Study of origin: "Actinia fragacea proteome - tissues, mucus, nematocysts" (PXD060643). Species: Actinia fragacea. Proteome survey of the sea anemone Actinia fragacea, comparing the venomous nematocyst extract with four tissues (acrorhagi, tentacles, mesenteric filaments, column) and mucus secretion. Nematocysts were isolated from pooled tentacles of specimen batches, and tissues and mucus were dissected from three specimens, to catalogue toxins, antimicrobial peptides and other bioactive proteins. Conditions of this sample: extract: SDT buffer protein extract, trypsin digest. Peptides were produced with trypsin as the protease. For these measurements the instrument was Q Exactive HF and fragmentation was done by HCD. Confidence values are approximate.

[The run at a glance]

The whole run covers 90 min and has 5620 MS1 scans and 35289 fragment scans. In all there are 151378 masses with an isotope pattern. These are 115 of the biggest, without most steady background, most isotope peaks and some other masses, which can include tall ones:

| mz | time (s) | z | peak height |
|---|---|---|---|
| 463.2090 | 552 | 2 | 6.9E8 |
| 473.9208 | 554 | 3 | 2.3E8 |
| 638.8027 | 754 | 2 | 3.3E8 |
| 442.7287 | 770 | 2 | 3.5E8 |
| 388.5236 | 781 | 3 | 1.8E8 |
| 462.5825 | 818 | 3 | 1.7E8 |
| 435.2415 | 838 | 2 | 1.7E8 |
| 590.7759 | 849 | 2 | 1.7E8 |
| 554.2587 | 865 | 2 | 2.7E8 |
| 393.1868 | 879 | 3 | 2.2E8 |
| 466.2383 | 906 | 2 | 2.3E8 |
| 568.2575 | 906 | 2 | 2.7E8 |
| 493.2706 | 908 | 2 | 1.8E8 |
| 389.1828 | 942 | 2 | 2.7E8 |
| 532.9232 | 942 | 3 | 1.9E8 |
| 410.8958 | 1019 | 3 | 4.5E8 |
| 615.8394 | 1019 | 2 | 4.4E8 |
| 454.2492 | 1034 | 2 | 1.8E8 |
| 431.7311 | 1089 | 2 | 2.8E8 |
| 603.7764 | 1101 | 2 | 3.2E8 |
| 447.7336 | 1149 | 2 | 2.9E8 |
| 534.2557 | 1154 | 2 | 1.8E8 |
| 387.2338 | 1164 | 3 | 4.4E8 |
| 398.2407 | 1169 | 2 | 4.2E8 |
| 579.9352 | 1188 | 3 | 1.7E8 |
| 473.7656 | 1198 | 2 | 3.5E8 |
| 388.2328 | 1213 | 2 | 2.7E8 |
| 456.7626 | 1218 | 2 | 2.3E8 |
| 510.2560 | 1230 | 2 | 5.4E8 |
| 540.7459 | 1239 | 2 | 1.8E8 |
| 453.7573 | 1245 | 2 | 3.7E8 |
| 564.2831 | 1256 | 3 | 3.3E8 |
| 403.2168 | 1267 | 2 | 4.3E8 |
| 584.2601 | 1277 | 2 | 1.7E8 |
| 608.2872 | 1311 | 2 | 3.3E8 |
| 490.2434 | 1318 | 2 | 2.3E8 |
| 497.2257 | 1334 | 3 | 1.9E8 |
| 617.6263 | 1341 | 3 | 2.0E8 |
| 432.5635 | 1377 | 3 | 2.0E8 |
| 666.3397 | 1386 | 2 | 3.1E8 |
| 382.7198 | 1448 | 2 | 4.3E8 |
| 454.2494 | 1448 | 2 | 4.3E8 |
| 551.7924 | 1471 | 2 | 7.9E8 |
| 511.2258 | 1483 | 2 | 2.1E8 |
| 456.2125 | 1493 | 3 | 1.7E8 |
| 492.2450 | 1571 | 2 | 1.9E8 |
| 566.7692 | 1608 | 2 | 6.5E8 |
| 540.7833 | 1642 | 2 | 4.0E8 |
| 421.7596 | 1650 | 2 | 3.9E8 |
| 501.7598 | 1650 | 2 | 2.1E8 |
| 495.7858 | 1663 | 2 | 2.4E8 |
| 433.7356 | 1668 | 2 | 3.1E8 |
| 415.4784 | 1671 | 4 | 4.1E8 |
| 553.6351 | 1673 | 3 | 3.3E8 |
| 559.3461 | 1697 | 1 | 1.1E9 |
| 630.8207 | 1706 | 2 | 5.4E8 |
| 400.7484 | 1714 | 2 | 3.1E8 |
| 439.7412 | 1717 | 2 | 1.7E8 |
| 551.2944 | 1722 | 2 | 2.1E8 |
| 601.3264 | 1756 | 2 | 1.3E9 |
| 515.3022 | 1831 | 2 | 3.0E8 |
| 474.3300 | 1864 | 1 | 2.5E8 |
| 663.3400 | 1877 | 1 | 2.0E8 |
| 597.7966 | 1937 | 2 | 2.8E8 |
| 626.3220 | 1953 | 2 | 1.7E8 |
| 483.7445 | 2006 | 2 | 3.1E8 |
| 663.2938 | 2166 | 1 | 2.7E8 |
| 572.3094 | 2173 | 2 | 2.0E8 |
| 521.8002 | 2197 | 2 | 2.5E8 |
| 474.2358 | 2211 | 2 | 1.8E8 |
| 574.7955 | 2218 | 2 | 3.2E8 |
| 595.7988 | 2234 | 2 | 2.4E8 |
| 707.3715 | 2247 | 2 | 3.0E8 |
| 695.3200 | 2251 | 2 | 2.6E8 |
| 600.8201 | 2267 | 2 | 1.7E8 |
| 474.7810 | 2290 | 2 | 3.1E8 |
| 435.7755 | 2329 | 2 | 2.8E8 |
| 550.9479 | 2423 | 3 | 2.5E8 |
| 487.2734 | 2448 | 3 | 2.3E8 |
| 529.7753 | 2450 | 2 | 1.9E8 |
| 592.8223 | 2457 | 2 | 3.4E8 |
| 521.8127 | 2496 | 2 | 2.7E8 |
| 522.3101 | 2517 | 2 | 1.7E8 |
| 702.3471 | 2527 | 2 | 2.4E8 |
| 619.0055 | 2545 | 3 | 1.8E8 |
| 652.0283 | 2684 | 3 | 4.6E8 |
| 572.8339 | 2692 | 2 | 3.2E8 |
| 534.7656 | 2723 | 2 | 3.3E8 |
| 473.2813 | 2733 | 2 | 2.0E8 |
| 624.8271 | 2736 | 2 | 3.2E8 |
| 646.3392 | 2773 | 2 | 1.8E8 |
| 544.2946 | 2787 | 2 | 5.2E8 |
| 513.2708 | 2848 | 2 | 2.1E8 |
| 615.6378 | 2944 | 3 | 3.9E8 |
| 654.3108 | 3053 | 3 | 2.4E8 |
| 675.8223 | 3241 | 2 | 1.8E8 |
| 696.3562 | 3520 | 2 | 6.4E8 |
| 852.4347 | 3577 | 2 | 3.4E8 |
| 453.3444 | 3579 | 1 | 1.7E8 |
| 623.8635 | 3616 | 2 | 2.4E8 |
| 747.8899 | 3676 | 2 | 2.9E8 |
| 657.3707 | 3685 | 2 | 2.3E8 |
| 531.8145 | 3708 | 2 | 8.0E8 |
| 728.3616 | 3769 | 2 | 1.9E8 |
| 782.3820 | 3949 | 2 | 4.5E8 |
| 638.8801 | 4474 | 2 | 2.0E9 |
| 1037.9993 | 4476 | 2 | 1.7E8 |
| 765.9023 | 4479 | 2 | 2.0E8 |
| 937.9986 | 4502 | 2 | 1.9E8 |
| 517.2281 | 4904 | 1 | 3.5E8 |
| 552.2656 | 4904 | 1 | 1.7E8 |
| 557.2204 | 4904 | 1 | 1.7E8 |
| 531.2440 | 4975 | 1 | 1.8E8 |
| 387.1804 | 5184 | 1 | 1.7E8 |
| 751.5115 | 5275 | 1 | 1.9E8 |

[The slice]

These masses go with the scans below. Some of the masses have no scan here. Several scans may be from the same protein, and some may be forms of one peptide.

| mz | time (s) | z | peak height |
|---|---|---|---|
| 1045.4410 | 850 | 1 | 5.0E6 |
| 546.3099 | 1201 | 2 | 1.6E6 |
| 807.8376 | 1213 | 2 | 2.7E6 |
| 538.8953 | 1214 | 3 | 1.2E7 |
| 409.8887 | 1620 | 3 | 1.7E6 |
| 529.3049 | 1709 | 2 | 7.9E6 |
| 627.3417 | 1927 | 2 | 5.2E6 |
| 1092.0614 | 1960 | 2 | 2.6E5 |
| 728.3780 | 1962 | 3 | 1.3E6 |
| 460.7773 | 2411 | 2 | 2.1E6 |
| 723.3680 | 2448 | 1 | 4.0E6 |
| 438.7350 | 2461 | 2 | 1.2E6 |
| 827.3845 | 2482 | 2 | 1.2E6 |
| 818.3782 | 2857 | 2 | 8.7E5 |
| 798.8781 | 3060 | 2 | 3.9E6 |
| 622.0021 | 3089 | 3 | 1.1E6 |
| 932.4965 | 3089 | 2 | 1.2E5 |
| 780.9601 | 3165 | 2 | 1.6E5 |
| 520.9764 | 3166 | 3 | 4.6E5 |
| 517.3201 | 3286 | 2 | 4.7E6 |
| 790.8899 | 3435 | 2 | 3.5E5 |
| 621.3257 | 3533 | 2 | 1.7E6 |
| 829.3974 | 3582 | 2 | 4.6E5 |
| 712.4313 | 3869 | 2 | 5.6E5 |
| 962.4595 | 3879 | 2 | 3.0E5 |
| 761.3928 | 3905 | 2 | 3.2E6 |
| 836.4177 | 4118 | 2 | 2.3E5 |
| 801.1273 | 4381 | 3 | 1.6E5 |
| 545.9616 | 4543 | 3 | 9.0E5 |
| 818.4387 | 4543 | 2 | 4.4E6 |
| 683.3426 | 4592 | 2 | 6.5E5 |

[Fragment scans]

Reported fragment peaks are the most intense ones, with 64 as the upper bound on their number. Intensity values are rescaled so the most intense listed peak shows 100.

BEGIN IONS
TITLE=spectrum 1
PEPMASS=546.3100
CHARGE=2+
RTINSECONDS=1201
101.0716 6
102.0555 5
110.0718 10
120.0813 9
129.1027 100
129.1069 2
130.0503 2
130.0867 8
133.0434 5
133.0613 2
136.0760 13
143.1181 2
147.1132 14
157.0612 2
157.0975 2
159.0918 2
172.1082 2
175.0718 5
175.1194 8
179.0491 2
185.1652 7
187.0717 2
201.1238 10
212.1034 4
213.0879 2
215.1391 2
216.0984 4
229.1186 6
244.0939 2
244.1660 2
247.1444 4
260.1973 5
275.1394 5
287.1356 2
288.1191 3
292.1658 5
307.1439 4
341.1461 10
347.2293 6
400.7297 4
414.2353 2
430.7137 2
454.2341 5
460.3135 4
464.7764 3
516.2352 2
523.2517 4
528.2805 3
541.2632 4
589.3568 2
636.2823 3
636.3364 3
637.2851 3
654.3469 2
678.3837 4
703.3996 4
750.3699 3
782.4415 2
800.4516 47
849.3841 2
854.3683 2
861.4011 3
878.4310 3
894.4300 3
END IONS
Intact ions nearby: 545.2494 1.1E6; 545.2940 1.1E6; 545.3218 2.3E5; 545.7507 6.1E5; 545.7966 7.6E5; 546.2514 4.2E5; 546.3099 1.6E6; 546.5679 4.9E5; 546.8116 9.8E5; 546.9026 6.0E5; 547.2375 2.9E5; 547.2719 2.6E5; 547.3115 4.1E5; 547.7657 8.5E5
Interpretation: YKPNEISLK
Estimated confidence: 0.99
Peak assignments:
102.0555  imm E
129.1027  y1-H2O
130.0867  y1-NH3
136.0760  imm Y
147.1132  y1
260.1973  y2
275.1394  b2-NH3
292.1658  b2
341.1461  internal PNE
347.2293  y3
400.7297  y7^2+
460.3135  y4
464.7764  y8^2+
541.2632  internal PNEIS
589.3568  y5
654.3469  internal PNEISL
703.3996  y6
782.4415  y7-H2O
800.4516  y7

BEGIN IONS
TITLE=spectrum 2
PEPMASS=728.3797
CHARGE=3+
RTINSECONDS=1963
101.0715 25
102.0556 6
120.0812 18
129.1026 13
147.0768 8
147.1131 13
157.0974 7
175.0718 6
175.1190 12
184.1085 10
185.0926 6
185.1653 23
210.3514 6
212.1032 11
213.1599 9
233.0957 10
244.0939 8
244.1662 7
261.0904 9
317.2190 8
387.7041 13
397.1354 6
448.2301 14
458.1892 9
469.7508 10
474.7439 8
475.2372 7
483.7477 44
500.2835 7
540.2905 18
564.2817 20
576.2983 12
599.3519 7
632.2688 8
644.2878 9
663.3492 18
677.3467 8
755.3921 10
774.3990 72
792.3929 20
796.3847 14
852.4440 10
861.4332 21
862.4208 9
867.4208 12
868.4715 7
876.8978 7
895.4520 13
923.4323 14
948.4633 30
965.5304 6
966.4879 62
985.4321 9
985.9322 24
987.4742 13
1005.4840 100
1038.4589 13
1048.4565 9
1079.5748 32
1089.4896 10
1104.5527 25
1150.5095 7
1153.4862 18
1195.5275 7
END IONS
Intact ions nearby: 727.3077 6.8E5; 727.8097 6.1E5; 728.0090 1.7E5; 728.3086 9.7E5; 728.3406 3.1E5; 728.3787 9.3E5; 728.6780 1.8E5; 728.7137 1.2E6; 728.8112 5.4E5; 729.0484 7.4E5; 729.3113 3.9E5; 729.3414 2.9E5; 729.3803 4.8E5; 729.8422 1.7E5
Interpretation: NPPKETEVALVGSSPTSGDVAK
Estimated confidence: 0.99
Peak assignments:
102.0556  imm E
129.1026  y1-H2O
147.0768  internal SS-CO
147.1131  y1
157.0974  internal VG
175.0718  internal SS
184.1085  a2
185.0926  internal SP
185.1653  internal LV-CO
212.1032  b2
213.1599  internal LV
317.2190  y3
387.7041  y8^2+
448.2301  b8^2+
458.1892  internal PTSGD
475.2372  b9-NH3^2+
483.7477  b9^2+
540.2905  b10^2+
576.2983  y6
677.3467  y7
774.3990  y8
796.3847  b7
861.4332  y9
895.4520  b8
948.4633  y10
966.4879  b9
987.4742  y11-H2O
1005.4840  y11
1079.5748  b10
1104.5527  y12

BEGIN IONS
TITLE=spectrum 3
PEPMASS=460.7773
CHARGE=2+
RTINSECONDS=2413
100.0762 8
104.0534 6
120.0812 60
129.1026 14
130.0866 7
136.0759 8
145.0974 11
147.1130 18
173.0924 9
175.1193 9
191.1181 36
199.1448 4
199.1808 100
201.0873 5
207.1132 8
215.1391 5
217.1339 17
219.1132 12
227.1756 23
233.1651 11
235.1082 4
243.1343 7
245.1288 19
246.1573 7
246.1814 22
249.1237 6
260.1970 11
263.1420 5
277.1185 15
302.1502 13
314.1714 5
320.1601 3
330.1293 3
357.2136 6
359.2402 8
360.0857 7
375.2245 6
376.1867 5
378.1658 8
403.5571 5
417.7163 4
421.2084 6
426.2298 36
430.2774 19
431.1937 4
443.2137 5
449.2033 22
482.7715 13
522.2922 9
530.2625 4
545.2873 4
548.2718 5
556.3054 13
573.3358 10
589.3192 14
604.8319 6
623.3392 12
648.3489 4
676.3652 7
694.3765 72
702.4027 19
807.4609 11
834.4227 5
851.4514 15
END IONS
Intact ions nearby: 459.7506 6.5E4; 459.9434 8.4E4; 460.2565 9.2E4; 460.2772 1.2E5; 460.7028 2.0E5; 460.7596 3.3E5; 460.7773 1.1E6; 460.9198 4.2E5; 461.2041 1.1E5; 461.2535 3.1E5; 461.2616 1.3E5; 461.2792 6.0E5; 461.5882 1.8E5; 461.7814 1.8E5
Interpretation: LIATFEVK
Estimated confidence: 0.99
Peak assignments:
120.0812  imm F
129.1026  y1-H2O
130.0866  y1-NH3
145.0974  internal AT-CO
147.1130  y1
173.0924  internal AT
199.1808  a2
227.1756  b2
246.1814  y2
249.1237  internal TF
277.1185  internal FE
302.1502  internal ATF-H2O
320.1601  internal ATF
357.2136  y3-H2O
375.2245  y3
376.1867  internal FEV
378.1658  internal TFE
449.2033  internal ATFE
522.2922  y4
623.3392  y5
676.3652  y6-H2O
694.3765  y6
807.4609  y7

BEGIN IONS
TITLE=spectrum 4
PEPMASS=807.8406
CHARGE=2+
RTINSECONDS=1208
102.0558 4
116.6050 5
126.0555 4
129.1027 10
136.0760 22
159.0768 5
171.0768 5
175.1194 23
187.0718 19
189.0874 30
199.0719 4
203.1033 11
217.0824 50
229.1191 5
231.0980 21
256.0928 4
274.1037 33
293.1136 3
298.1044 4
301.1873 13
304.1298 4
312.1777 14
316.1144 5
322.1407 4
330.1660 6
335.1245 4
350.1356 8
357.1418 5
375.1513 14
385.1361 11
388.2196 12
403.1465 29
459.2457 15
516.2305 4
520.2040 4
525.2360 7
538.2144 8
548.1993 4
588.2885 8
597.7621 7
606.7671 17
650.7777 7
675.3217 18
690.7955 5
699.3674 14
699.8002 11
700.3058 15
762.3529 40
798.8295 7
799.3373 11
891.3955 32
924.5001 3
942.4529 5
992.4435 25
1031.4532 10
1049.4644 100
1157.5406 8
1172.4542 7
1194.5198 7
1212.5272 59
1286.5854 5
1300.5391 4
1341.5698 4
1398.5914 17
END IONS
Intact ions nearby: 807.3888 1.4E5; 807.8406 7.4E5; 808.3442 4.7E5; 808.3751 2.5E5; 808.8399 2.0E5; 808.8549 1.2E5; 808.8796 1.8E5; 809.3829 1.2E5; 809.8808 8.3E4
Interpretation: SEGEYGTESSEFHR
Estimated confidence: 0.99
Peak assignments:
102.0558  imm E
136.0760  imm Y
159.0768  internal GT
175.1194  y1
187.0718  internal EG
189.0874  a2
199.0719  b2-H2O
203.1033  internal TE-CO
217.0824  b2
231.0980  internal TE
256.0928  b3-H2O
274.1037  b3
293.1136  internal EY
298.1044  internal EGE-H2O
304.1298  internal YGT-H2O
312.1777  y2
316.1144  internal EGE
322.1407  internal YGT
350.1356  internal GEY
375.1513  a4
385.1361  b4-H2O
403.1465  b4
459.2457  y3
516.2305  y9-H2O^2+
525.2360  y9^2+
548.1993  b5-H2O
588.2885  y4
597.7621  y10-H2O^2+
606.7671  y10^2+
675.3217  y5
690.7955  y12-H2O^2+
699.8002  y12^2+
700.3058  y12^2+ M+1
762.3529  y6
798.8295  precursor-H2O^2+
799.3373  precursor-H2O^2+ M+1
891.3955  y7
992.4435  y8
1031.4532  y9-H2O
1049.4644  y9
1194.5198  y10-H2O
1212.5272  y10
1341.5698  y11
1398.5914  y12

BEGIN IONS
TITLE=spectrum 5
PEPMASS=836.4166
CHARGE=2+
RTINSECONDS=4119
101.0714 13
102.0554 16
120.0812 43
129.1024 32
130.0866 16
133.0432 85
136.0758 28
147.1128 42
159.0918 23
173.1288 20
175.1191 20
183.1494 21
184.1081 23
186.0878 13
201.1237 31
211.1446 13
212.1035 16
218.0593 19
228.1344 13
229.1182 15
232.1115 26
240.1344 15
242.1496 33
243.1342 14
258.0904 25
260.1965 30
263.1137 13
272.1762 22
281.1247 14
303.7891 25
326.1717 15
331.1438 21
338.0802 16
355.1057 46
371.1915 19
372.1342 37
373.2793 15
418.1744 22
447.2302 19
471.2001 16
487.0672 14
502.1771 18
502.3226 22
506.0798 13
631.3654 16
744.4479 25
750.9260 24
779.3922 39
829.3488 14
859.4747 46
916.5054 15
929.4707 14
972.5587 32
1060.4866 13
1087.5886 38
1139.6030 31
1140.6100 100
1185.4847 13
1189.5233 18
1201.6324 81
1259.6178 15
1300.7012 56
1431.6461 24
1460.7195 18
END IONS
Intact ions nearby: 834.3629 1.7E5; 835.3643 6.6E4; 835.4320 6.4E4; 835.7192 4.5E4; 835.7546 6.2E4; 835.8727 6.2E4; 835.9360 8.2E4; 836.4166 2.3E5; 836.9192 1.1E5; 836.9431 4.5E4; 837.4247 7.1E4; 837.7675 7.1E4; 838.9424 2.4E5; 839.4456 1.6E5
Interpretation: NPC[Carbamidomethyl]VNDIDLEELIK
Estimated confidence: 0.99
Peak assignments:
102.0554  imm E
129.1024  y1-H2O
130.0866  y1-NH3
133.0432  imm C(cam)
147.1128  y1
184.1081  a2
212.1035  b2
260.1965  y2
355.1057  b3-NH3
372.1342  b3
373.2793  y3
471.2001  b4
502.3226  y4
631.3654  y5
744.4479  y6
779.3922  y13^2+
859.4747  y7
972.5587  y8
1087.5886  y9
1201.6324  y10
1300.7012  y11
1460.7195  y12

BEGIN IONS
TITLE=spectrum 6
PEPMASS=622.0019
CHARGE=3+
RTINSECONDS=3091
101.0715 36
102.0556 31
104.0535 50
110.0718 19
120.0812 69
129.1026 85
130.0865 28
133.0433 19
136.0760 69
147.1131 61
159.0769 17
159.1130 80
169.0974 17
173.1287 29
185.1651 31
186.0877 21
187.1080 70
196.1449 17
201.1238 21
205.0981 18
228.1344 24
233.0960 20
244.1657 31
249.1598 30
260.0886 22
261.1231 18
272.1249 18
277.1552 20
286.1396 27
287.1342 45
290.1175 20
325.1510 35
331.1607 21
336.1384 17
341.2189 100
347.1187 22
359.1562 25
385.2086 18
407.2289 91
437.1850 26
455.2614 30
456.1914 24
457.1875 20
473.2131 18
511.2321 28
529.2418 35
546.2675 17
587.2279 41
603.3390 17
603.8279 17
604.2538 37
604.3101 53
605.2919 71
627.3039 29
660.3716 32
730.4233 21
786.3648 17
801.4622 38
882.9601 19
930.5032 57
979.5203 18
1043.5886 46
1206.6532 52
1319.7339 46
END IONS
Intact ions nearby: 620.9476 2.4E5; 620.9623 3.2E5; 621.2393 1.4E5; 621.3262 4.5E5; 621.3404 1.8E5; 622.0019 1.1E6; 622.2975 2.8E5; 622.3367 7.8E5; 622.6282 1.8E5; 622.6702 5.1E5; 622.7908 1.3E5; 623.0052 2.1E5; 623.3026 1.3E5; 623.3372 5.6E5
Interpretation: VSSDGVLYIEAFKNPPK
Estimated confidence: 0.99
Peak assignments:
102.0556  imm E
120.0812  imm F
129.1026  y1-H2O
130.0865  y1-NH3
136.0760  imm Y
147.1131  y1
159.1130  a2
169.0974  b2-H2O
187.1080  b2
228.1344  y4^2+
244.1657  y2
249.1598  internal LY-CO
260.0886  internal SDG
272.1249  internal DGV
277.1552  internal LY
341.2189  y3
347.1187  internal SSDG
359.1562  internal SDGV
385.2086  internal DGVL
455.2614  y4
603.8279  y10^2+
660.3716  y11^2+
730.4233  y6
801.4622  y7
882.9601  y16^2+
930.5032  y8
1043.5886  y9
1206.6532  y10
1319.7339  y11

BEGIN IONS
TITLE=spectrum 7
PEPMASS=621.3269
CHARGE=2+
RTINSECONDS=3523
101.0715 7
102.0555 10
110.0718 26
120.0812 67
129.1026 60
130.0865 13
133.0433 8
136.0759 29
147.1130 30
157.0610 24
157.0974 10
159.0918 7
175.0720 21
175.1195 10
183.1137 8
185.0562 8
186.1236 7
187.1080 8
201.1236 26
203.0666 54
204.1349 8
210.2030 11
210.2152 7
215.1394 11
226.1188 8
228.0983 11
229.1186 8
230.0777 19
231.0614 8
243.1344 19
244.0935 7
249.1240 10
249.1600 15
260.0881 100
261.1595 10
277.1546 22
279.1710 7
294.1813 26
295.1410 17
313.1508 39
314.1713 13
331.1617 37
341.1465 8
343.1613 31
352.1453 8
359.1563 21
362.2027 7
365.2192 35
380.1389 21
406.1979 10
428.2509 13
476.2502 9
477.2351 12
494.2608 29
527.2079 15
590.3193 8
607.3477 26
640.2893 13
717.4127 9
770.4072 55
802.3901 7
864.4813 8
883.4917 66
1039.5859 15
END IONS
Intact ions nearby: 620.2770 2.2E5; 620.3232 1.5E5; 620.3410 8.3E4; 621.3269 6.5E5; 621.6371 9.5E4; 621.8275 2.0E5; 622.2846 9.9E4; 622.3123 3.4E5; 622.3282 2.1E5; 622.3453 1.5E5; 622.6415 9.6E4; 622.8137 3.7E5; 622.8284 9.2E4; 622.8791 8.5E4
Interpretation: SDGVLYIEAFK
Estimated confidence: 0.99
Peak assignments:
102.0555  imm E
120.0812  imm F
129.1026  y1-H2O
130.0865  y1-NH3
136.0759  imm Y
147.1130  y1
157.0974  internal GV
175.0720  a2
185.0562  b2-H2O
203.0666  b2
215.1394  internal IE-CO
243.1344  internal IE
260.0881  b3
277.1546  y2-NH3
294.1813  y2
314.1713  internal IEA
331.1617  a4
341.1465  b4-H2O
359.1563  b4
365.2192  y3
406.1979  internal YIE
476.2502  y4-H2O
477.2351  y4-NH3
494.2608  y4
590.3193  y5-NH3
607.3477  y5
770.4072  y6
883.4917  y7
1039.5859  y9

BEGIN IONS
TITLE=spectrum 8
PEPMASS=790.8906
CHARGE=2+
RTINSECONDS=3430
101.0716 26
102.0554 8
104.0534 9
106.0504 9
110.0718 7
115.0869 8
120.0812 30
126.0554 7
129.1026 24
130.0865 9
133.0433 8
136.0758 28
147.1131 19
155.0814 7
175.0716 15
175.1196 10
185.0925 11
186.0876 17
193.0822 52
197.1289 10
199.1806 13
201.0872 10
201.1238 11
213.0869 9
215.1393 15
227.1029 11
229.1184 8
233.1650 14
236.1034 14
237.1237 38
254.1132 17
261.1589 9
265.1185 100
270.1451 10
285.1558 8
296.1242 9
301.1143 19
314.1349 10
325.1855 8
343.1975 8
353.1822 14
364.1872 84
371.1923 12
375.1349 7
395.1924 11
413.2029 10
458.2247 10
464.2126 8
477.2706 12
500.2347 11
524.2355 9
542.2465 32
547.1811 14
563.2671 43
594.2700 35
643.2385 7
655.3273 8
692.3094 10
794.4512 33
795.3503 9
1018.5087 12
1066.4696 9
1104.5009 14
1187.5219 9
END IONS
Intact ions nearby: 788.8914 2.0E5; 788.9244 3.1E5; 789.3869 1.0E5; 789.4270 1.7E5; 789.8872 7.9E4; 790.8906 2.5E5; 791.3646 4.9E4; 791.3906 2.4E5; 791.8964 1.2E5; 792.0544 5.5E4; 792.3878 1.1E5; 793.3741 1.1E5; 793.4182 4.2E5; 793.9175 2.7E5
Interpretation: TYVLPESVEPSSVSS
Estimated confidence: 0.99
Peak assignments:
102.0554  imm E
106.0504  y1
136.0758  imm Y
175.0716  y2-H2O
193.0822  y2
237.1237  a2
265.1185  b2
296.1242  internal PES-H2O
314.1349  internal PES
364.1872  b3
371.1923  internal PSSV
413.2029  internal PESV
458.2247  internal PSSVS
477.2706  b4
542.2465  internal PESVE
563.2671  y6
692.3094  y7
1018.5087  b9
1104.5009  y11

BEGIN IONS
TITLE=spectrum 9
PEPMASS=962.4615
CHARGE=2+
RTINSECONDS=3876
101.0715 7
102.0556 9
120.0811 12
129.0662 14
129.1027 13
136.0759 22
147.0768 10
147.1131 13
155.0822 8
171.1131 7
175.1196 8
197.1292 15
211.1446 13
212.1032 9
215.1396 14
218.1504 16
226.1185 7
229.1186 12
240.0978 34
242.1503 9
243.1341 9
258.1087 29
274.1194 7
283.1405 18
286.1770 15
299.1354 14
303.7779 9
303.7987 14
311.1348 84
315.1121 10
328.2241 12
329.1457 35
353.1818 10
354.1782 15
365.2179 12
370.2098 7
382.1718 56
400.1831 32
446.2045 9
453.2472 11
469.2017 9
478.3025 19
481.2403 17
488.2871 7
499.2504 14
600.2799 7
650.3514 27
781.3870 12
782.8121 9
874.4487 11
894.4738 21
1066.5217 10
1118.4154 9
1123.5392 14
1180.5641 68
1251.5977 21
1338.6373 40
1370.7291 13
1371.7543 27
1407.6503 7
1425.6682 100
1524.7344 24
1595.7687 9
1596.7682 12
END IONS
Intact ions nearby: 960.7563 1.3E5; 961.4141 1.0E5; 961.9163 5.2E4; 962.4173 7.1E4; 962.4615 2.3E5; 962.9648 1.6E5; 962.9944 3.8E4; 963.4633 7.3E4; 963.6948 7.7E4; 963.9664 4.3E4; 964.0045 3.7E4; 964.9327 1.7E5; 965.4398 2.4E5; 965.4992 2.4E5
Interpretation: EQAAVSSAGGGDLMGDLFAK
Estimated confidence: 0.99
Peak assignments:
101.0715  imm Q
102.0556  a1
120.0811  imm F
129.0662  internal AG
129.1027  y1-H2O
147.1131  y1
171.1131  internal AV
218.1504  y2
229.1186  internal DL
240.0978  b2-H2O
242.1503  internal AAV
258.1087  b2
311.1348  b3-H2O
329.1457  b3
365.2179  y3
370.2098  internal QAAV
382.1718  b4-H2O
400.1831  b4
478.3025  y4
481.2403  b5-H2O
499.2504  b5
650.3514  y6
781.3870  y7
894.4738  y8
1066.5217  y10
1123.5392  y11
1180.5641  y12
1251.5977  y13
1338.6373  y14
1407.6503  y15-H2O
1425.6682  y15
1524.7344  y16
1595.7687  y17
1596.7682  y17 M+1

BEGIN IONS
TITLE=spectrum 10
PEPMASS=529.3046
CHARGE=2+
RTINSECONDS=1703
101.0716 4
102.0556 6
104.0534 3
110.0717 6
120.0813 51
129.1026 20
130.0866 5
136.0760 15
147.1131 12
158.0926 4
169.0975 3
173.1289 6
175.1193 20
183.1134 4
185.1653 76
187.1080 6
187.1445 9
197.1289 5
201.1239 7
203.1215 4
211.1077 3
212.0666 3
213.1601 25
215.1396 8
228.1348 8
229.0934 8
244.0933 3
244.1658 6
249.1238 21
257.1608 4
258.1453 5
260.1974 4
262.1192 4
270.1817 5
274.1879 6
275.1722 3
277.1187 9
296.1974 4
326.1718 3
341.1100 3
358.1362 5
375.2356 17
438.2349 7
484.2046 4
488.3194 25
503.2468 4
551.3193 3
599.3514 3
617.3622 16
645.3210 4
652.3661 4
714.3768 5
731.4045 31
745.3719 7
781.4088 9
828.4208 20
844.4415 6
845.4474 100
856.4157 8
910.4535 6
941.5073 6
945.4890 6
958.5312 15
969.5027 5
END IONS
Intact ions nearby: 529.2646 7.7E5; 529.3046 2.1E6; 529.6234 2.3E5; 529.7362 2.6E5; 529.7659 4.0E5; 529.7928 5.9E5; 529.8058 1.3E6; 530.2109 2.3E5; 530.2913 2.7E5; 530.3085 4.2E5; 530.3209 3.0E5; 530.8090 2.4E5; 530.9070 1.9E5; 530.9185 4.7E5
Interpretation: VLNNELTVR
Estimated confidence: 0.99
Peak assignments:
102.0556  imm E
158.0926  y1-NH3
173.1289  internal TV-CO
175.1193  y1
183.1134  internal TV-H2O
185.1653  a2
187.1445  internal LT-CO
197.1289  internal LT-H2O
201.1239  internal TV
213.1601  b2
215.1396  internal LT
228.1348  internal LN
229.0934  internal NN
244.0933  internal NE
257.1608  y2-NH3
274.1879  y2
358.1362  internal NNE
375.2356  y3
488.3194  y4
599.3514  y5-H2O
617.3622  y5
714.3768  y6-NH3
731.4045  y6
828.4208  y7-NH3
845.4474  y7
941.5073  y8-NH3
958.5312  y8

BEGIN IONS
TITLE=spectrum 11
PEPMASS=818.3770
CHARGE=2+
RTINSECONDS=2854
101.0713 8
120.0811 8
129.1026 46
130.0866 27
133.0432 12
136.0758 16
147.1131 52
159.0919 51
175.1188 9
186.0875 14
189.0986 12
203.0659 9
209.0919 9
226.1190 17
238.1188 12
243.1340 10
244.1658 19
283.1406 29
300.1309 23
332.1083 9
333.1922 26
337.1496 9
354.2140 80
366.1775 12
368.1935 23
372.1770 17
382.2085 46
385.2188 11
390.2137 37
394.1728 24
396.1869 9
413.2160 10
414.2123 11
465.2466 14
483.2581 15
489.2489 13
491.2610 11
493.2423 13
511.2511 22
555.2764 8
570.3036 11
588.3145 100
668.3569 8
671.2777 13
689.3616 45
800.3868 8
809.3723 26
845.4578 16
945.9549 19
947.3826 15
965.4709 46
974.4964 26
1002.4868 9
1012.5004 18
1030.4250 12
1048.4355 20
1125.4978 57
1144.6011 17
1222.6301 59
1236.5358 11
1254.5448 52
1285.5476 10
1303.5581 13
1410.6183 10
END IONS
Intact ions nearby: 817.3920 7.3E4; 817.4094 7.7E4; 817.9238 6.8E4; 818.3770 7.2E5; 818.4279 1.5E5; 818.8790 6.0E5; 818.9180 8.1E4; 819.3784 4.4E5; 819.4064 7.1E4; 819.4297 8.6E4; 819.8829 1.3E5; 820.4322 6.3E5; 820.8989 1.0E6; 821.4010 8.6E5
Interpretation: KN[Ammonia-loss]GVEC[Carbamidomethyl]FETPTGWK
Estimated confidence: 0.75
Peak assignments:
120.0811  imm F
129.1026  y1-H2O
130.0866  y1-NH3
133.0432  imm C(cam)
147.1131  y1
159.0919  imm W
209.0919  b2-NH3
226.1190  b2
283.1406  b3
333.1922  y2
354.2140  a4
382.2085  b4
390.2137  y3
483.2581  a5
491.2610  y4
493.2423  b5-H2O
511.2511  b5
570.3036  y5-H2O
588.3145  y5
671.2777  b6
689.3616  y6
800.3868  y7-H2O
809.3723  precursor-H2O^2+
947.3826  b8
965.4709  y8
1030.4250  b9-H2O
1048.4355  b9
1125.4978  y9
1236.5358  y10-H2O
1254.5448  y10
1285.5476  b12-H2O
1303.5581  b12

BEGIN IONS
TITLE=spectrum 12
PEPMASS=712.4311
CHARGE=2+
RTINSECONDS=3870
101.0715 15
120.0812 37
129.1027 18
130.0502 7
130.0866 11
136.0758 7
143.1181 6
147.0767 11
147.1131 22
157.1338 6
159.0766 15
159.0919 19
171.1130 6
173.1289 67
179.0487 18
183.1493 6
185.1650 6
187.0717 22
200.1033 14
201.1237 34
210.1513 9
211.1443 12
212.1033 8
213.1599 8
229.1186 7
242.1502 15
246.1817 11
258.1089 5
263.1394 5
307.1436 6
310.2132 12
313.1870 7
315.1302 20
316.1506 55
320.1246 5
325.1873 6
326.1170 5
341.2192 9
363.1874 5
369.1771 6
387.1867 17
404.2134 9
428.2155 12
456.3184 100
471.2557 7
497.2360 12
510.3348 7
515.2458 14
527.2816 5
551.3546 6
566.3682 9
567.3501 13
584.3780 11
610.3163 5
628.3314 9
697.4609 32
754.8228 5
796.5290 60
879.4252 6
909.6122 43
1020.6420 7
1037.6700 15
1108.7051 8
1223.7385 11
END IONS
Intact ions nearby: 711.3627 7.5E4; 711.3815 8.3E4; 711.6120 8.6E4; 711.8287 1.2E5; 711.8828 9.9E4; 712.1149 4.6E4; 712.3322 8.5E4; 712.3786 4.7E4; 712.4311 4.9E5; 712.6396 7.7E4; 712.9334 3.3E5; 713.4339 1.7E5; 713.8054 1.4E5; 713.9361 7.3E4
Interpretation: SLDAQIVLQPLVK
Estimated confidence: 0.99
Peak assignments:
101.0715  imm Q
129.1027  y1-H2O
130.0866  y1-NH3
147.1131  y1
159.0766  internal DA-CO
173.1289  a2
183.1493  internal PL-CO
185.1650  internal IV-CO
187.0717  internal DA
200.1033  internal AQ
201.1237  b2
211.1443  internal PL
213.1599  internal IV
229.1186  internal LD
242.1502  internal QI
246.1817  y2
310.2132  internal PLV
313.1870  internal AQI
315.1302  internal DAQ
316.1506  b3
341.2192  internal QIV
369.1771  b4-H2O
387.1867  b4
428.2155  internal LDAQ
456.3184  y4
497.2360  b5-H2O
515.2458  b5
567.3501  y5-NH3
584.3780  y5
610.3163  b6-H2O
628.3314  b6
697.4609  y6
796.5290  y7
909.6122  y8
1020.6420  y9-NH3
1037.6700  y9
1108.7051  y10
1223.7385  y11

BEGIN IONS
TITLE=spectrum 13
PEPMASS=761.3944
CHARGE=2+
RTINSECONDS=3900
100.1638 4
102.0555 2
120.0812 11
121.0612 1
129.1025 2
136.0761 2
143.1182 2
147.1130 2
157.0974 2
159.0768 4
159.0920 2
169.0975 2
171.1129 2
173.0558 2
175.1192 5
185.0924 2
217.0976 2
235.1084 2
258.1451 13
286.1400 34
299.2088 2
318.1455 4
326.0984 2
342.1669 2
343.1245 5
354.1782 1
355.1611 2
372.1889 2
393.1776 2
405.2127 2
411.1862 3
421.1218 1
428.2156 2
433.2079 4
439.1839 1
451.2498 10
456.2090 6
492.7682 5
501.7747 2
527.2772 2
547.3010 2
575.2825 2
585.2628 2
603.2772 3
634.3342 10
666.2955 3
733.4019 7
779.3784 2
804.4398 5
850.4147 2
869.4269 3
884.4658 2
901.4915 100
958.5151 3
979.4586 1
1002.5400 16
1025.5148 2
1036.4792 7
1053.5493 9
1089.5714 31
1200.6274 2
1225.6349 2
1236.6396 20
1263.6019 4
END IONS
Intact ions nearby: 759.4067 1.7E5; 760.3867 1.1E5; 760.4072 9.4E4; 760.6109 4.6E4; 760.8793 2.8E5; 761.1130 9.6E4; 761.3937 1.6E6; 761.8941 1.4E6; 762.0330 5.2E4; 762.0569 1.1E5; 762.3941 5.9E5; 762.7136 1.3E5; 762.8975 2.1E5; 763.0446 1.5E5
Interpretation: DGIFSTPAVSC[Carbamidomethyl]VIR
Estimated confidence: 0.99
Peak assignments:
120.0812  imm F
143.1182  internal GI-CO
169.0975  internal PA
171.1129  internal GI
173.0558  b2
175.1192  y1
217.0976  internal FS-H2O
235.1084  internal FS
258.1451  a3
286.1400  b3
405.2127  a4
433.2079  b4
451.2498  y8^2+
492.7682  y9-H2O^2+
501.7747  y9^2+
547.3010  y4
603.2772  b6-H2O
634.3342  y5
733.4019  y6
804.4398  y7
884.4658  y8-NH3
901.4915  y8
1002.5400  y9
1089.5714  y10
1236.6396  y11

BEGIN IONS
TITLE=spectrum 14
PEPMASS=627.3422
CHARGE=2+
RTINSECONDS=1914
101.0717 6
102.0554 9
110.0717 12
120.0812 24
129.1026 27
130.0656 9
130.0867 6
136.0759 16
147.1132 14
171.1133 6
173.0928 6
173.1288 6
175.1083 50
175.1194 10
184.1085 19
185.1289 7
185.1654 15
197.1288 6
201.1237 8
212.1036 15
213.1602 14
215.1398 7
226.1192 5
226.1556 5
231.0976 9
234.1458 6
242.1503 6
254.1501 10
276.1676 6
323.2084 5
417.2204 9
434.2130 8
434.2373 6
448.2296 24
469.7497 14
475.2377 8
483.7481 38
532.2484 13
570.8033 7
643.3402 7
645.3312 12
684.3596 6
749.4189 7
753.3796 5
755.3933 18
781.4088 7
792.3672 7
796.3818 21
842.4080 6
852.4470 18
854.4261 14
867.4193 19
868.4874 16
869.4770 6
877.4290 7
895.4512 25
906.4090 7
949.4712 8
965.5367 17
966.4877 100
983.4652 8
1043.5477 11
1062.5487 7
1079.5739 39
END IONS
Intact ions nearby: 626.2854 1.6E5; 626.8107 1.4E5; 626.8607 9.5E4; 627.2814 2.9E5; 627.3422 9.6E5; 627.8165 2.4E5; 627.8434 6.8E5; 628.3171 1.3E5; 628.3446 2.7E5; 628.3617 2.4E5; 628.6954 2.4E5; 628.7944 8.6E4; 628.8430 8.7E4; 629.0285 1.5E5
Relative to scan 2, this peptide measures about 929.45 Da lighter. Recurring here: scan 2's b2, b7, b8, b8^2+, b9, b9^2+ and b10. Shifted by that mass: scan 2's y12 to 175.1083 (y2 here).
Interpretation: NPPKETEVALVG
Estimated confidence: 0.75
Peak assignments:
102.0554  imm E
171.1133  internal VA
175.1083  y2
184.1085  a2
185.1289  internal AL
185.1654  internal LV-CO
212.1036  b2
213.1602  internal LV
226.1556  internal PK
231.0976  internal ET
323.2084  internal PPK
448.2296  b8^2+
475.2377  b9-NH3^2+
483.7481  b9^2+
684.3596  internal PKETEV
796.3818  b7
895.4512  b8
949.4712  b9-NH3
966.4877  b9
1062.5487  b10-NH3
1079.5739  b10

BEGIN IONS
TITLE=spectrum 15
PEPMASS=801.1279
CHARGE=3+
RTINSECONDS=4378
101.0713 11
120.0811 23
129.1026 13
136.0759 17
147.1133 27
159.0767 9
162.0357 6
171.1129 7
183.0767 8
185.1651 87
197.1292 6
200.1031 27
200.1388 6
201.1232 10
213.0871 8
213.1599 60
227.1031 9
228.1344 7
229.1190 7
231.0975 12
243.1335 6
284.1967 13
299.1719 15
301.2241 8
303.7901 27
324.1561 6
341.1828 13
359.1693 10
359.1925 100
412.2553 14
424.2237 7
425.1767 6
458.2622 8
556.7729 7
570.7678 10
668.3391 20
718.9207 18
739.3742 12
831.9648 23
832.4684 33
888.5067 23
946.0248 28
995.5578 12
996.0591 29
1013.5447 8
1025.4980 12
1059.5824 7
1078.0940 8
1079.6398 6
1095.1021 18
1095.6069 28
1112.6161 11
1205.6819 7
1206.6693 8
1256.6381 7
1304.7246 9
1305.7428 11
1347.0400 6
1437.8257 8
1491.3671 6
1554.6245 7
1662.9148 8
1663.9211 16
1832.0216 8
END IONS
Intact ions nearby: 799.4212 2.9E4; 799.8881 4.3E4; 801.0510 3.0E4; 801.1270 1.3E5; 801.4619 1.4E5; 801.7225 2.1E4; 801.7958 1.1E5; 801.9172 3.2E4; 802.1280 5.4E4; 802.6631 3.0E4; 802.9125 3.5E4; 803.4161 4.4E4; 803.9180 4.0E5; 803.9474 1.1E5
Interpretation: LVAQVDLPEPVKVDVLEVVPDK
Estimated confidence: 0.99
Peak assignments:
101.0713  imm Q
129.1026  y1-H2O
147.1133  y1
171.1129  internal VA
185.1651  a2
197.1292  internal PV
200.1031  internal AQ
200.1388  internal QV-CO
201.1232  internal DL-CO
213.0871  internal PD
213.1599  b2
227.1031  internal PE
228.1344  internal QV
229.1190  internal DL
243.1335  internal LE
284.1967  b3
299.1719  internal VAQ
324.1561  internal PEP
341.1828  y3-H2O
359.1925  y3
412.2553  b4
458.2622  y4
718.9207  y13^2+
831.9648  y15^2+
832.4684  y15^2+ M+1
888.5067  y16^2+
946.0248  y17^2+
995.5578  y18^2+
1013.5447  y9
1059.5824  y19^2+
1095.1021  y20^2+
1095.6069  y10-NH3
1112.6161  y10
1662.9148  y15

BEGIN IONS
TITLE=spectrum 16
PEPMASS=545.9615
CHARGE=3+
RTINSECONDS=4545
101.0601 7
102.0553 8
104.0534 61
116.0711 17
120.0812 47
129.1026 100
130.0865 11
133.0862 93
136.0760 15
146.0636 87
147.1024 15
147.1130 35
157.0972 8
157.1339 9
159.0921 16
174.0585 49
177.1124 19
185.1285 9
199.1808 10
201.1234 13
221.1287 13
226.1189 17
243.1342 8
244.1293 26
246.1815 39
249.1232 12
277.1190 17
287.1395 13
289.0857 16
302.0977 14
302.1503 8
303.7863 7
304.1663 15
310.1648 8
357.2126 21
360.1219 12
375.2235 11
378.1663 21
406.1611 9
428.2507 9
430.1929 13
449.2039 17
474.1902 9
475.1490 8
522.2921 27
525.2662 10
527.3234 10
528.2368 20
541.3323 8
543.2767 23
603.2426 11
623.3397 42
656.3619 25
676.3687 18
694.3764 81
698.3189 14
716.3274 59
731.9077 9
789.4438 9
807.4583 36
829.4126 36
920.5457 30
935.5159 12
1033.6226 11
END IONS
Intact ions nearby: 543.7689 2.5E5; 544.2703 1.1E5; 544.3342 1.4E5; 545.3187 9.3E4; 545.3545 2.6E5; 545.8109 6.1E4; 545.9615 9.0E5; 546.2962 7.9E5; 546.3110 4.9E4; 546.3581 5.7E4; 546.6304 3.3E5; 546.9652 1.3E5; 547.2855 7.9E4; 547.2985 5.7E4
Against scan 3, this peptide measures about 715.32 Da heavier. Shared peaks include scan 3's y1, y2, y3, y4, y5, y6 and y7.
Interpretation: [Acetyl]-MDADKILIATFEVK
Estimated confidence: 0.99
Peak assignments:
102.0553  imm E
104.0534  imm M
120.0812  imm F
129.1026  y1-H2O
130.0865  y1-NH3
146.0636  a1
147.1130  y1
157.1339  internal IA-CO
174.0585  b1
185.1285  internal IA
221.1287  internal TF-CO
244.1293  internal DK
246.1815  y2
249.1232  internal TF
277.1190  internal FE
289.0857  b2
302.0977  internal DAD
357.2126  y3-H2O
360.1219  b3
375.2235  y3
378.1663  internal TFE
428.2507  internal ADKI
430.1929  internal DADK
449.2039  internal ATFE
475.1490  b4
522.2921  y4
603.2426  b5
623.3397  y5
676.3687  y6-H2O
694.3764  y6
698.3189  b6-H2O
716.3274  b6
731.9077  y13^2+
789.4438  y7-H2O
807.4583  y7
829.4126  b7
920.5457  y8
1033.6226  y9

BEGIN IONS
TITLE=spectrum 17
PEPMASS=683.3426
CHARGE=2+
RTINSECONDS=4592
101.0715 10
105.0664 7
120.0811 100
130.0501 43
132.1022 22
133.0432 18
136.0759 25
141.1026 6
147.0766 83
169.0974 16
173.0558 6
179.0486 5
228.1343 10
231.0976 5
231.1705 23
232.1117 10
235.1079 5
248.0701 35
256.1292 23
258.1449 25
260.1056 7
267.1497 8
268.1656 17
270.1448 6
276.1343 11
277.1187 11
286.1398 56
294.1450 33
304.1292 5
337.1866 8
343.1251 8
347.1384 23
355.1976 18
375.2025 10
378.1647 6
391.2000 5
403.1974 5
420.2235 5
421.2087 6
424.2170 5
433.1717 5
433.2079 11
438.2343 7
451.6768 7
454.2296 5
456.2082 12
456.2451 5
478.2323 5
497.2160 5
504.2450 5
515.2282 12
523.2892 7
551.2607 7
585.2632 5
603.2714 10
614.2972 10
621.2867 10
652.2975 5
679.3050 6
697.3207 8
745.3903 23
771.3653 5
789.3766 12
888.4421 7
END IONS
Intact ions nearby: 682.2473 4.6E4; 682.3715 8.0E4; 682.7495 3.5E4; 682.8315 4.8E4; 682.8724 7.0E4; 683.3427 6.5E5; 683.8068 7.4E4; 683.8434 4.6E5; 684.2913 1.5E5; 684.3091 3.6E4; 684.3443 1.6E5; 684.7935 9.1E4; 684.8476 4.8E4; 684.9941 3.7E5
Against scan 13, this peptide measures about 156.10 Da lighter. The peaks in common include that scan's b2, b3 and b4. Moved by the same mass: that scan's y4 to 391.2000 (y3 here), y5 to 478.2323 (y4 here), y8 to 745.3903 (y7 here).
Interpretation: DGIFSTPAVSC[Carbamidomethyl]VI
Estimated confidence: 0.99
Peak assignments:
120.0811  imm F
132.1022  y1
133.0432  imm C(cam)
173.0558  b2
231.1705  y2
258.1449  a3
268.1656  internal PAV
270.1448  internal TPA
286.1398  b3
347.1384  internal VSC[Carbamidomethyl]
355.1976  internal PAVS
391.2000  y3
433.2079  b4
478.2323  y4
515.2282  internal PAVSC[Carbamidomethyl]
603.2714  b6-H2O
614.2972  internal PAVSC[Carbamidomethyl]V
621.2867  b6
745.3903  y7
771.3653  b8-H2O
789.3766  b8
888.4421  b9

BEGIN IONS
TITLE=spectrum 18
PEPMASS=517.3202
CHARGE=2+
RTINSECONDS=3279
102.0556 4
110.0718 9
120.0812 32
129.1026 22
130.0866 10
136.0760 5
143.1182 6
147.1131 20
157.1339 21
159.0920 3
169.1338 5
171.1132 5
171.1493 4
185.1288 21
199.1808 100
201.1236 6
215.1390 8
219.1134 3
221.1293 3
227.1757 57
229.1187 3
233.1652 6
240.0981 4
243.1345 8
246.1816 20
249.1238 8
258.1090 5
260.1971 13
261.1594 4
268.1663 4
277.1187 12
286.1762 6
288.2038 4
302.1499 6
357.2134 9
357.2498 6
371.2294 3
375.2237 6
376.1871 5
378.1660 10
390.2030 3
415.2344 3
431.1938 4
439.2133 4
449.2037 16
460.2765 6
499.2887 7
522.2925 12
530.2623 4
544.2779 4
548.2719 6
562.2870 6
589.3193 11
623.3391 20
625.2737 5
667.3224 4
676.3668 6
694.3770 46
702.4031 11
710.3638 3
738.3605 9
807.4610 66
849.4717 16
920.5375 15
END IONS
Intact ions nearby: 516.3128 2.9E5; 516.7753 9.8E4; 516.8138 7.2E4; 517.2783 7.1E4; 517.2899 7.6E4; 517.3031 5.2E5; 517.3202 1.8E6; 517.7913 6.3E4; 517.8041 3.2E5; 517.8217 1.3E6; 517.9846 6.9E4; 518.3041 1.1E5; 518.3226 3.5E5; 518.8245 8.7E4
Compared with scan 3, this peptide measures about 113.09 Da heavier. The peaks in common include scan 3's b2, y1, y2, y3, y4, y5, y6 and y7.
Interpretation: ILIATFEVK
Estimated confidence: 0.99
Peak assignments:
102.0556  imm E
120.0812  imm F
129.1026  y1-H2O
130.0866  y1-NH3
147.1131  y1
199.1808  a2
201.1236  internal EV-CO
221.1293  internal TF-CO
227.1757  b2
229.1187  internal EV
246.1816  y2
249.1238  internal TF
268.1663  internal IAT-H2O
277.1187  internal FE
286.1762  internal IAT
357.2134  y3-H2O
375.2237  y3
376.1871  internal FEV
378.1660  internal TFE
449.2037  internal ATFE
522.2925  y4
623.3391  y5
676.3668  y6-H2O
694.3770  y6
807.4610  y7
920.5375  y8
Another precursor seems to contribute: IAFLEAELK, 2+, precursor 517.30. Ions: b2 185.1288, y2 260.1971, y4 460.2765, y5 589.3193, y6 702.4031, y7 849.4717

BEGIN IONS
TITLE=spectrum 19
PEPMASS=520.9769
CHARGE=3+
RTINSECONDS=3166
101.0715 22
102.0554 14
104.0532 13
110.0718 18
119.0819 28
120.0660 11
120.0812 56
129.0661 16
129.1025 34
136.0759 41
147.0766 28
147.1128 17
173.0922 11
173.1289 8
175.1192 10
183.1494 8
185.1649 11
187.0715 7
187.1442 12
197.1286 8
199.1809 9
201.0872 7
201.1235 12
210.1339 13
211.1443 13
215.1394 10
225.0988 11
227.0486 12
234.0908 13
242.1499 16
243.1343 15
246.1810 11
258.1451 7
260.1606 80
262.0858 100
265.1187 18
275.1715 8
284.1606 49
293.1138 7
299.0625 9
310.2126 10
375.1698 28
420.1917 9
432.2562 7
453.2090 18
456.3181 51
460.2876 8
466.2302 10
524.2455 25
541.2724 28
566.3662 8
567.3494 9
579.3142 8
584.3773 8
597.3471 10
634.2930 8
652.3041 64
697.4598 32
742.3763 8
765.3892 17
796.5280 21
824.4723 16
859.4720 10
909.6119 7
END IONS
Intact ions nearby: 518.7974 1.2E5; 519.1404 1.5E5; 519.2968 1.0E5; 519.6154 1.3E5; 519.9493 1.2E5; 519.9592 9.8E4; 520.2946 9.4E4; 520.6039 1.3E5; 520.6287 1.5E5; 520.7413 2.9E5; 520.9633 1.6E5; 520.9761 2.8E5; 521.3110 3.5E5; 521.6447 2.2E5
Relative to scan 12, the neutral mass is about 137.06 Da heavier. Shared peaks include scan 12's y1, y2, y4, y5, y6, y7 and y8. Shifted by that mass: that scan's b3 to 453.2090 (b4 here), b4 to 524.2455 (b5 here), b5 to 652.3041 (b6 here), b6 to 765.3892 (b7 here).
Interpretation: HSLDAQIVLQPLVK
Estimated confidence: 0.99
Peak assignments:
101.0715  imm Q
110.0718  imm H
129.1025  y1-H2O
147.1128  y1
225.0988  b2
246.1810  y2
310.2126  internal PLV
453.2090  b4
456.3181  y4
524.2455  b5
567.3494  y5-NH3
584.3773  y5
634.2930  b6-H2O
652.3041  b6
697.4598  y6
765.3892  b7
796.5280  y7
909.6119  y8

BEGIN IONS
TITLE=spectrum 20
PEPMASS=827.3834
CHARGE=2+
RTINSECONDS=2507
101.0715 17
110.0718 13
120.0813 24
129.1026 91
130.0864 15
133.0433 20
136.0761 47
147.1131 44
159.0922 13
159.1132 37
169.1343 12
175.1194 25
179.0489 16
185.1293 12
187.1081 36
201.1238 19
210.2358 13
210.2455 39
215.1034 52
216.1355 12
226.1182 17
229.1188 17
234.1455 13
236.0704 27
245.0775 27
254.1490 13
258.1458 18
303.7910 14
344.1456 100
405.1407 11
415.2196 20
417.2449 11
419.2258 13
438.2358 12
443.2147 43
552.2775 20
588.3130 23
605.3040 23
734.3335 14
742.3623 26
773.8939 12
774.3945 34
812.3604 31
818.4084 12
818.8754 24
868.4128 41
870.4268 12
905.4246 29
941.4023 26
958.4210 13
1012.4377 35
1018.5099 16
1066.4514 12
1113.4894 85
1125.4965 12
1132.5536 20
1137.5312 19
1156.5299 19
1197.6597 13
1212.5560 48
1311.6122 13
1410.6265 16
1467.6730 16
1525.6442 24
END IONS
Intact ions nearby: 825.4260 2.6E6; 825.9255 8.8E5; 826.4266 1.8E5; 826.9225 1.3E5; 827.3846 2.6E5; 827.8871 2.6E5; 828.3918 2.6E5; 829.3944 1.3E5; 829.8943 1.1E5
Interpretation: KN[Deamidated]GVEC[Carbamidomethyl]FETPTGWK
Estimated confidence: 0.85
Peak assignments:
120.0813  imm F
129.1026  y1-H2O
130.0864  y1-NH3
133.0433  imm C(cam)
147.1131  y1
159.0922  imm W
216.1355  a2
226.1182  b2-H2O
588.3130  y5
818.4084  y7
818.8754  precursor-NH3^2+
1066.4514  b9
1125.4965  y9
1410.6265  y12
1525.6442  y13

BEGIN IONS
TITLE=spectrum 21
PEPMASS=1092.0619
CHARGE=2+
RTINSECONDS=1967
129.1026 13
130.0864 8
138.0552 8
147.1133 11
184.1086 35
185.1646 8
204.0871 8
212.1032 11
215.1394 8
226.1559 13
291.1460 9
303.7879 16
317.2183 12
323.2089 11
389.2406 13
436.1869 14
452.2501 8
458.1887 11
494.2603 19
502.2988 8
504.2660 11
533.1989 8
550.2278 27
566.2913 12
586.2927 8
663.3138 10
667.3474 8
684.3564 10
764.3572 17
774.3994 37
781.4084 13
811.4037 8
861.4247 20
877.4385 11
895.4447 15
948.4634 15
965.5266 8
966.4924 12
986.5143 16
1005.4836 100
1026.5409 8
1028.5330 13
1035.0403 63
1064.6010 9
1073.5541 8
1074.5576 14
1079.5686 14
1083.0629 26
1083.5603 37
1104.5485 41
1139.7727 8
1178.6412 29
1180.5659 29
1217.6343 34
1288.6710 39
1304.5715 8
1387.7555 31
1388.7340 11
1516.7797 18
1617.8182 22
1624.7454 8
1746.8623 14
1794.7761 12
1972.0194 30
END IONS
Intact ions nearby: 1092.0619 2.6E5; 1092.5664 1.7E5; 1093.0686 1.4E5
The same neutral mass as scan 2, at another charge and at about the same time. Shared peaks include scan 2's b10, y1, y3, y8, y9, y10, y11 and y12.
Interpretation: NPPKETEVALVGSSPTSGDVAK
Estimated confidence: 0.99
Peak assignments:
129.1026  y1-H2O
130.0864  y1-NH3
147.1133  y1
184.1086  a2
212.1032  b2
226.1559  internal PK
291.1460  b3-H2O
317.2183  y3
323.2089  internal PPK
452.2501  internal PPKE
458.1887  internal PTSGD
566.2913  b5
667.3474  b6
684.3564  internal PKETEV
774.3994  y8
861.4247  y9
877.4385  b8-H2O
895.4447  b8
948.4634  y10
966.4924  b9
986.5143  y20^2+
1005.4836  y11
1026.5409  y21-NH3^2+
1035.0403  y21^2+
1079.5686  b10
1083.0629  precursor-H2O^2+
1083.5603  precursor-NH3^2+
1104.5485  y12
1178.6412  b11
1217.6343  y13
1288.6710  y14
1387.7555  y15
1516.7797  y16
1617.8182  y17
1746.8623  y18
1972.0194  y20

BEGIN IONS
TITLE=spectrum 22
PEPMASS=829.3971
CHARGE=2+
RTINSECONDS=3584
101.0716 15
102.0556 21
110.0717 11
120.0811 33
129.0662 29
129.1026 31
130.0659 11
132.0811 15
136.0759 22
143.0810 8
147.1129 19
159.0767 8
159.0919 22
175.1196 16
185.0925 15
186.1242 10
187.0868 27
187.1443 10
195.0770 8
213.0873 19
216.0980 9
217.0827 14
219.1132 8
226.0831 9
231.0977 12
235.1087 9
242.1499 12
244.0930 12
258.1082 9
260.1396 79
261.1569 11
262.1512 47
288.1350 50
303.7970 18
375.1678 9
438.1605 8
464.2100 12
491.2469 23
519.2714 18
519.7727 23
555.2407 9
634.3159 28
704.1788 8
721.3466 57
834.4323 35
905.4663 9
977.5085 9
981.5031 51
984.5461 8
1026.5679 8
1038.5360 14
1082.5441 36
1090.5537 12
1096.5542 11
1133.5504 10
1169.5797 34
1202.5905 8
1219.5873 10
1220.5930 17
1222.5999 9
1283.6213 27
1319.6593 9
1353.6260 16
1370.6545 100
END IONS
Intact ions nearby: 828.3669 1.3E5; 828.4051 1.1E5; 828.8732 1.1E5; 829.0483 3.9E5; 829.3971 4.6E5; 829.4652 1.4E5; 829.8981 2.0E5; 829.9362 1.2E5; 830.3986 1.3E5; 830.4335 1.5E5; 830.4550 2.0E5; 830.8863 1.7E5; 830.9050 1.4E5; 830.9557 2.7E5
Interpretation: TWSNSTFLSGLSDSR
Estimated confidence: 0.99
Peak assignments:
120.0811  imm F
159.0919  imm W
175.1196  y1
260.1396  a2
262.1512  y2
288.1350  b2
375.1678  b3
464.2100  y4
634.3159  y6
721.3466  y7
834.4323  y8
981.5031  y9
1082.5441  y10
1169.5797  y11
1283.6213  y12
1353.6260  y13-NH3
1370.6545  y13

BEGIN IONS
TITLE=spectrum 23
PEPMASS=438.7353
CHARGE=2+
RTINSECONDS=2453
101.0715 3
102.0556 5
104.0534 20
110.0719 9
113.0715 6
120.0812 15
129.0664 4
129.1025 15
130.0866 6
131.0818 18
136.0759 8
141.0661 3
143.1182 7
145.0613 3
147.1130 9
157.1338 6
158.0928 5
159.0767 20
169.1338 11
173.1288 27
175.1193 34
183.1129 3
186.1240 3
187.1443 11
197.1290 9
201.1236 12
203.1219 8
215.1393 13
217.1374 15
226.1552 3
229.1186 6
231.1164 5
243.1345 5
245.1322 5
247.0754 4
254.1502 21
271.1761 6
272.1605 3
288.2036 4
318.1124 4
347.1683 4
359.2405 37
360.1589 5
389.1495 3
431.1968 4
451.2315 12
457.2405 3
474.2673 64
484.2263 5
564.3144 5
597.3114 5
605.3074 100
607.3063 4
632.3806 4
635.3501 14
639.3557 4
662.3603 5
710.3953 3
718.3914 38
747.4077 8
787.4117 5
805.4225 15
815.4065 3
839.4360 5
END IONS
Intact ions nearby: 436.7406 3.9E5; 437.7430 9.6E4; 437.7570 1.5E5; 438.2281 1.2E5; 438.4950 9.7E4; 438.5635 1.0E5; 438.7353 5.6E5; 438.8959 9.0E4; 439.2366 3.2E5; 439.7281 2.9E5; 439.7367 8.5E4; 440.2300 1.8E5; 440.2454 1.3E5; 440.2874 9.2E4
Interpretation: ASLMDAIR
Estimated confidence: 0.99
Peak assignments:
104.0534  imm M
131.0818  a2
141.0661  b2-H2O
158.0928  y1-NH3
159.0767  b2
173.1288  internal SL-CO
175.1193  y1
183.1129  internal SL-H2O
201.1236  internal SL
217.1374  internal LM-CO
245.1322  internal LM
247.0754  internal MD
254.1502  b3-H2O
271.1761  y2-NH3
272.1605  b3
288.2036  y2
318.1124  internal MDA
359.2405  y3
360.1589  internal LMD
431.1968  internal LMDA
457.2405  y4-NH3
474.2673  y4
605.3074  y5
718.3914  y6
787.4117  y7-H2O
805.4225  y7
Another precursor seems to contribute: SGVMVELLHGDR, 3+, precursor 438.23. Ions: b2 145.0613, y3 347.1683, y4 484.2263, y5 597.3114, y6 710.3953, y7 839.4360

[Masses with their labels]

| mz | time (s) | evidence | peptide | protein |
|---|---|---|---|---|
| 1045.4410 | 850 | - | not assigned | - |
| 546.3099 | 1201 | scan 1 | YKPNEISLK | Heat shock protein beta-6-like (A0A6P8IQR8) |
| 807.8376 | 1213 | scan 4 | SEGEYGTESSEFHR | Heat shock protein beta-6-like (A0A6P8IQR8) |
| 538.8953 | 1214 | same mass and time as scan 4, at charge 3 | SEGEYGTESSEFHR | Heat shock protein beta-6-like (A0A6P8IQR8) |
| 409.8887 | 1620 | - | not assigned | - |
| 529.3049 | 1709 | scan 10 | VLNNELTVR | Heat shock protein beta-6-like (A0A6P8IQR8) |
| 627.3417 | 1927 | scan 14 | NPPKETEVALVG (uncertain) | Heat shock protein beta-6-like (A0A6P8IQR8), if the peptide is right |
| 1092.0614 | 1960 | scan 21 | NPPKETEVALVGSSPTSGDVAK | Heat shock protein beta-6-like (A0A6P8IQR8) |
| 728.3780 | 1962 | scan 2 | NPPKETEVALVGSSPTSGDVAK | Heat shock protein beta-6-like (A0A6P8IQR8) |
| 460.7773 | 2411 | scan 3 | LIATFEVK | Heat shock protein beta-6-like (A0A6P8IQR8) |
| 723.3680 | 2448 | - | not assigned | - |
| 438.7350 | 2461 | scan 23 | ASLMDAIR | WASH complex subunit 1-like (A0A6P8H3S6) |
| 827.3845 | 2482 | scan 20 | KN[Deamidated]GVEC[Carbamidomethyl]FETPTGWK | phosphoglucomutase (alpha-D-glucose-1,6-bisphosphate-dependent) (A0A6P8J8R7) |
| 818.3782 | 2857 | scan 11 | KN[Ammonia-loss]GVEC[Carbamidomethyl]FETPTGWK (uncertain) | phosphoglucomutase (alpha-D-glucose-1,6-bisphosphate-dependent) (A0A6P8J8R7), if the peptide is right |
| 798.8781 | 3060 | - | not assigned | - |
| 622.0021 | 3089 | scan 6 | VSSDGVLYIEAFKNPPK | Heat shock protein beta-6-like (A0A6P8IQR8) |
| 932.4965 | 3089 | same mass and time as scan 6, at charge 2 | VSSDGVLYIEAFKNPPK | Heat shock protein beta-6-like (A0A6P8IQR8) |
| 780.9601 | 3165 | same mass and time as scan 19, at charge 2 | HSLDAQIVLQPLVK | phosphoglucomutase (alpha-D-glucose-1,6-bisphosphate-dependent) (A0A6P8J8R7) |
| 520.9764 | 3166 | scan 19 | HSLDAQIVLQPLVK | phosphoglucomutase (alpha-D-glucose-1,6-bisphosphate-dependent) (A0A6P8J8R7) |
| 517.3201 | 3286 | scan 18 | ILIATFEVK | Heat shock protein beta-6-like (A0A6P8IQR8) |
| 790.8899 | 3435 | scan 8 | TYVLPESVEPSSVSS | Heat shock protein beta-6-like (A0A6P8IQR8) |
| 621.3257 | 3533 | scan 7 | SDGVLYIEAFK | Heat shock protein beta-6-like (A0A6P8IQR8) |
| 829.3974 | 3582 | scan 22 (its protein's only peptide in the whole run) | TWSNSTFLSGLSDSR | Probable S-adenosylmethionine-dependent methyltransferase At5g38780 isoform X1 (A0A6P8HRC1) (rests on one peptide) |
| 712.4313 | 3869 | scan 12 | SLDAQIVLQPLVK | phosphoglucomutase (alpha-D-glucose-1,6-bisphosphate-dependent) (A0A6P8J8R7) |
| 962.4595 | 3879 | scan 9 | EQAAVSSAGGGDLMGDLFAK | WASH complex subunit 1-like (A0A6P8H3S6) |
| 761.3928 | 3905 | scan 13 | DGIFSTPAVSC[Carbamidomethyl]VIR | phosphoglucomutase (alpha-D-glucose-1,6-bisphosphate-dependent) (A0A6P8J8R7) |
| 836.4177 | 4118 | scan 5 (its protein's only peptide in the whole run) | NPC[Carbamidomethyl]VNDIDLEELIK | Potassium channel subfamily K member 1-like (A0A6P8HRR0) (rests on one peptide) |
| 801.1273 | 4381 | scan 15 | LVAQVDLPEPVKVDVLEVVPDK | Glycine--tRNA ligase (A0A6P8H396) |
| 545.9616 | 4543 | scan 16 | [Acetyl]-MDADKILIATFEVK | Heat shock protein beta-6-like (A0A6P8IQR8) |
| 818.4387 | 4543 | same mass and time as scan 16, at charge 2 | [Acetyl]-MDADKILIATFEVK | Heat shock protein beta-6-like (A0A6P8IQR8) |
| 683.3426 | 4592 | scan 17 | DGIFSTPAVSC[Carbamidomethyl]VI | phosphoglucomutase (alpha-D-glucose-1,6-bisphosphate-dependent) (A0A6P8J8R7) |

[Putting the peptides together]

- Scans 1, 2, 3, 4, 6, 7, 8, 10, 16, 18 and 21: 10 peptides of Heat shock protein beta-6-like (LOC116303826, A0A6P8IQR8, Actinia tenebrosa). These scans cover residues 1-14, 16-24, 38-66, 68-102 and 126-134 of its 198 residues. Scan 14 may belong here too.
- Scans 9 and 23: 2 peptides of WASH complex subunit 1-like (LOC116288382, A0A6P8H3S6, Actinia tenebrosa). These scans cover residues 358-365 and 390-409 of its 472 residues.
- Scans 12, 13, 17, 19 and 20: 5 peptides of phosphoglucomutase (alpha-D-glucose-1,6-bisphosphate-dependent) (LOC116307973, A0A6P8J8R7, Actinia tenebrosa). These scans cover residues 90-103, 347-360 and 532-545 of its 566 residues. Scan 11 may belong here too.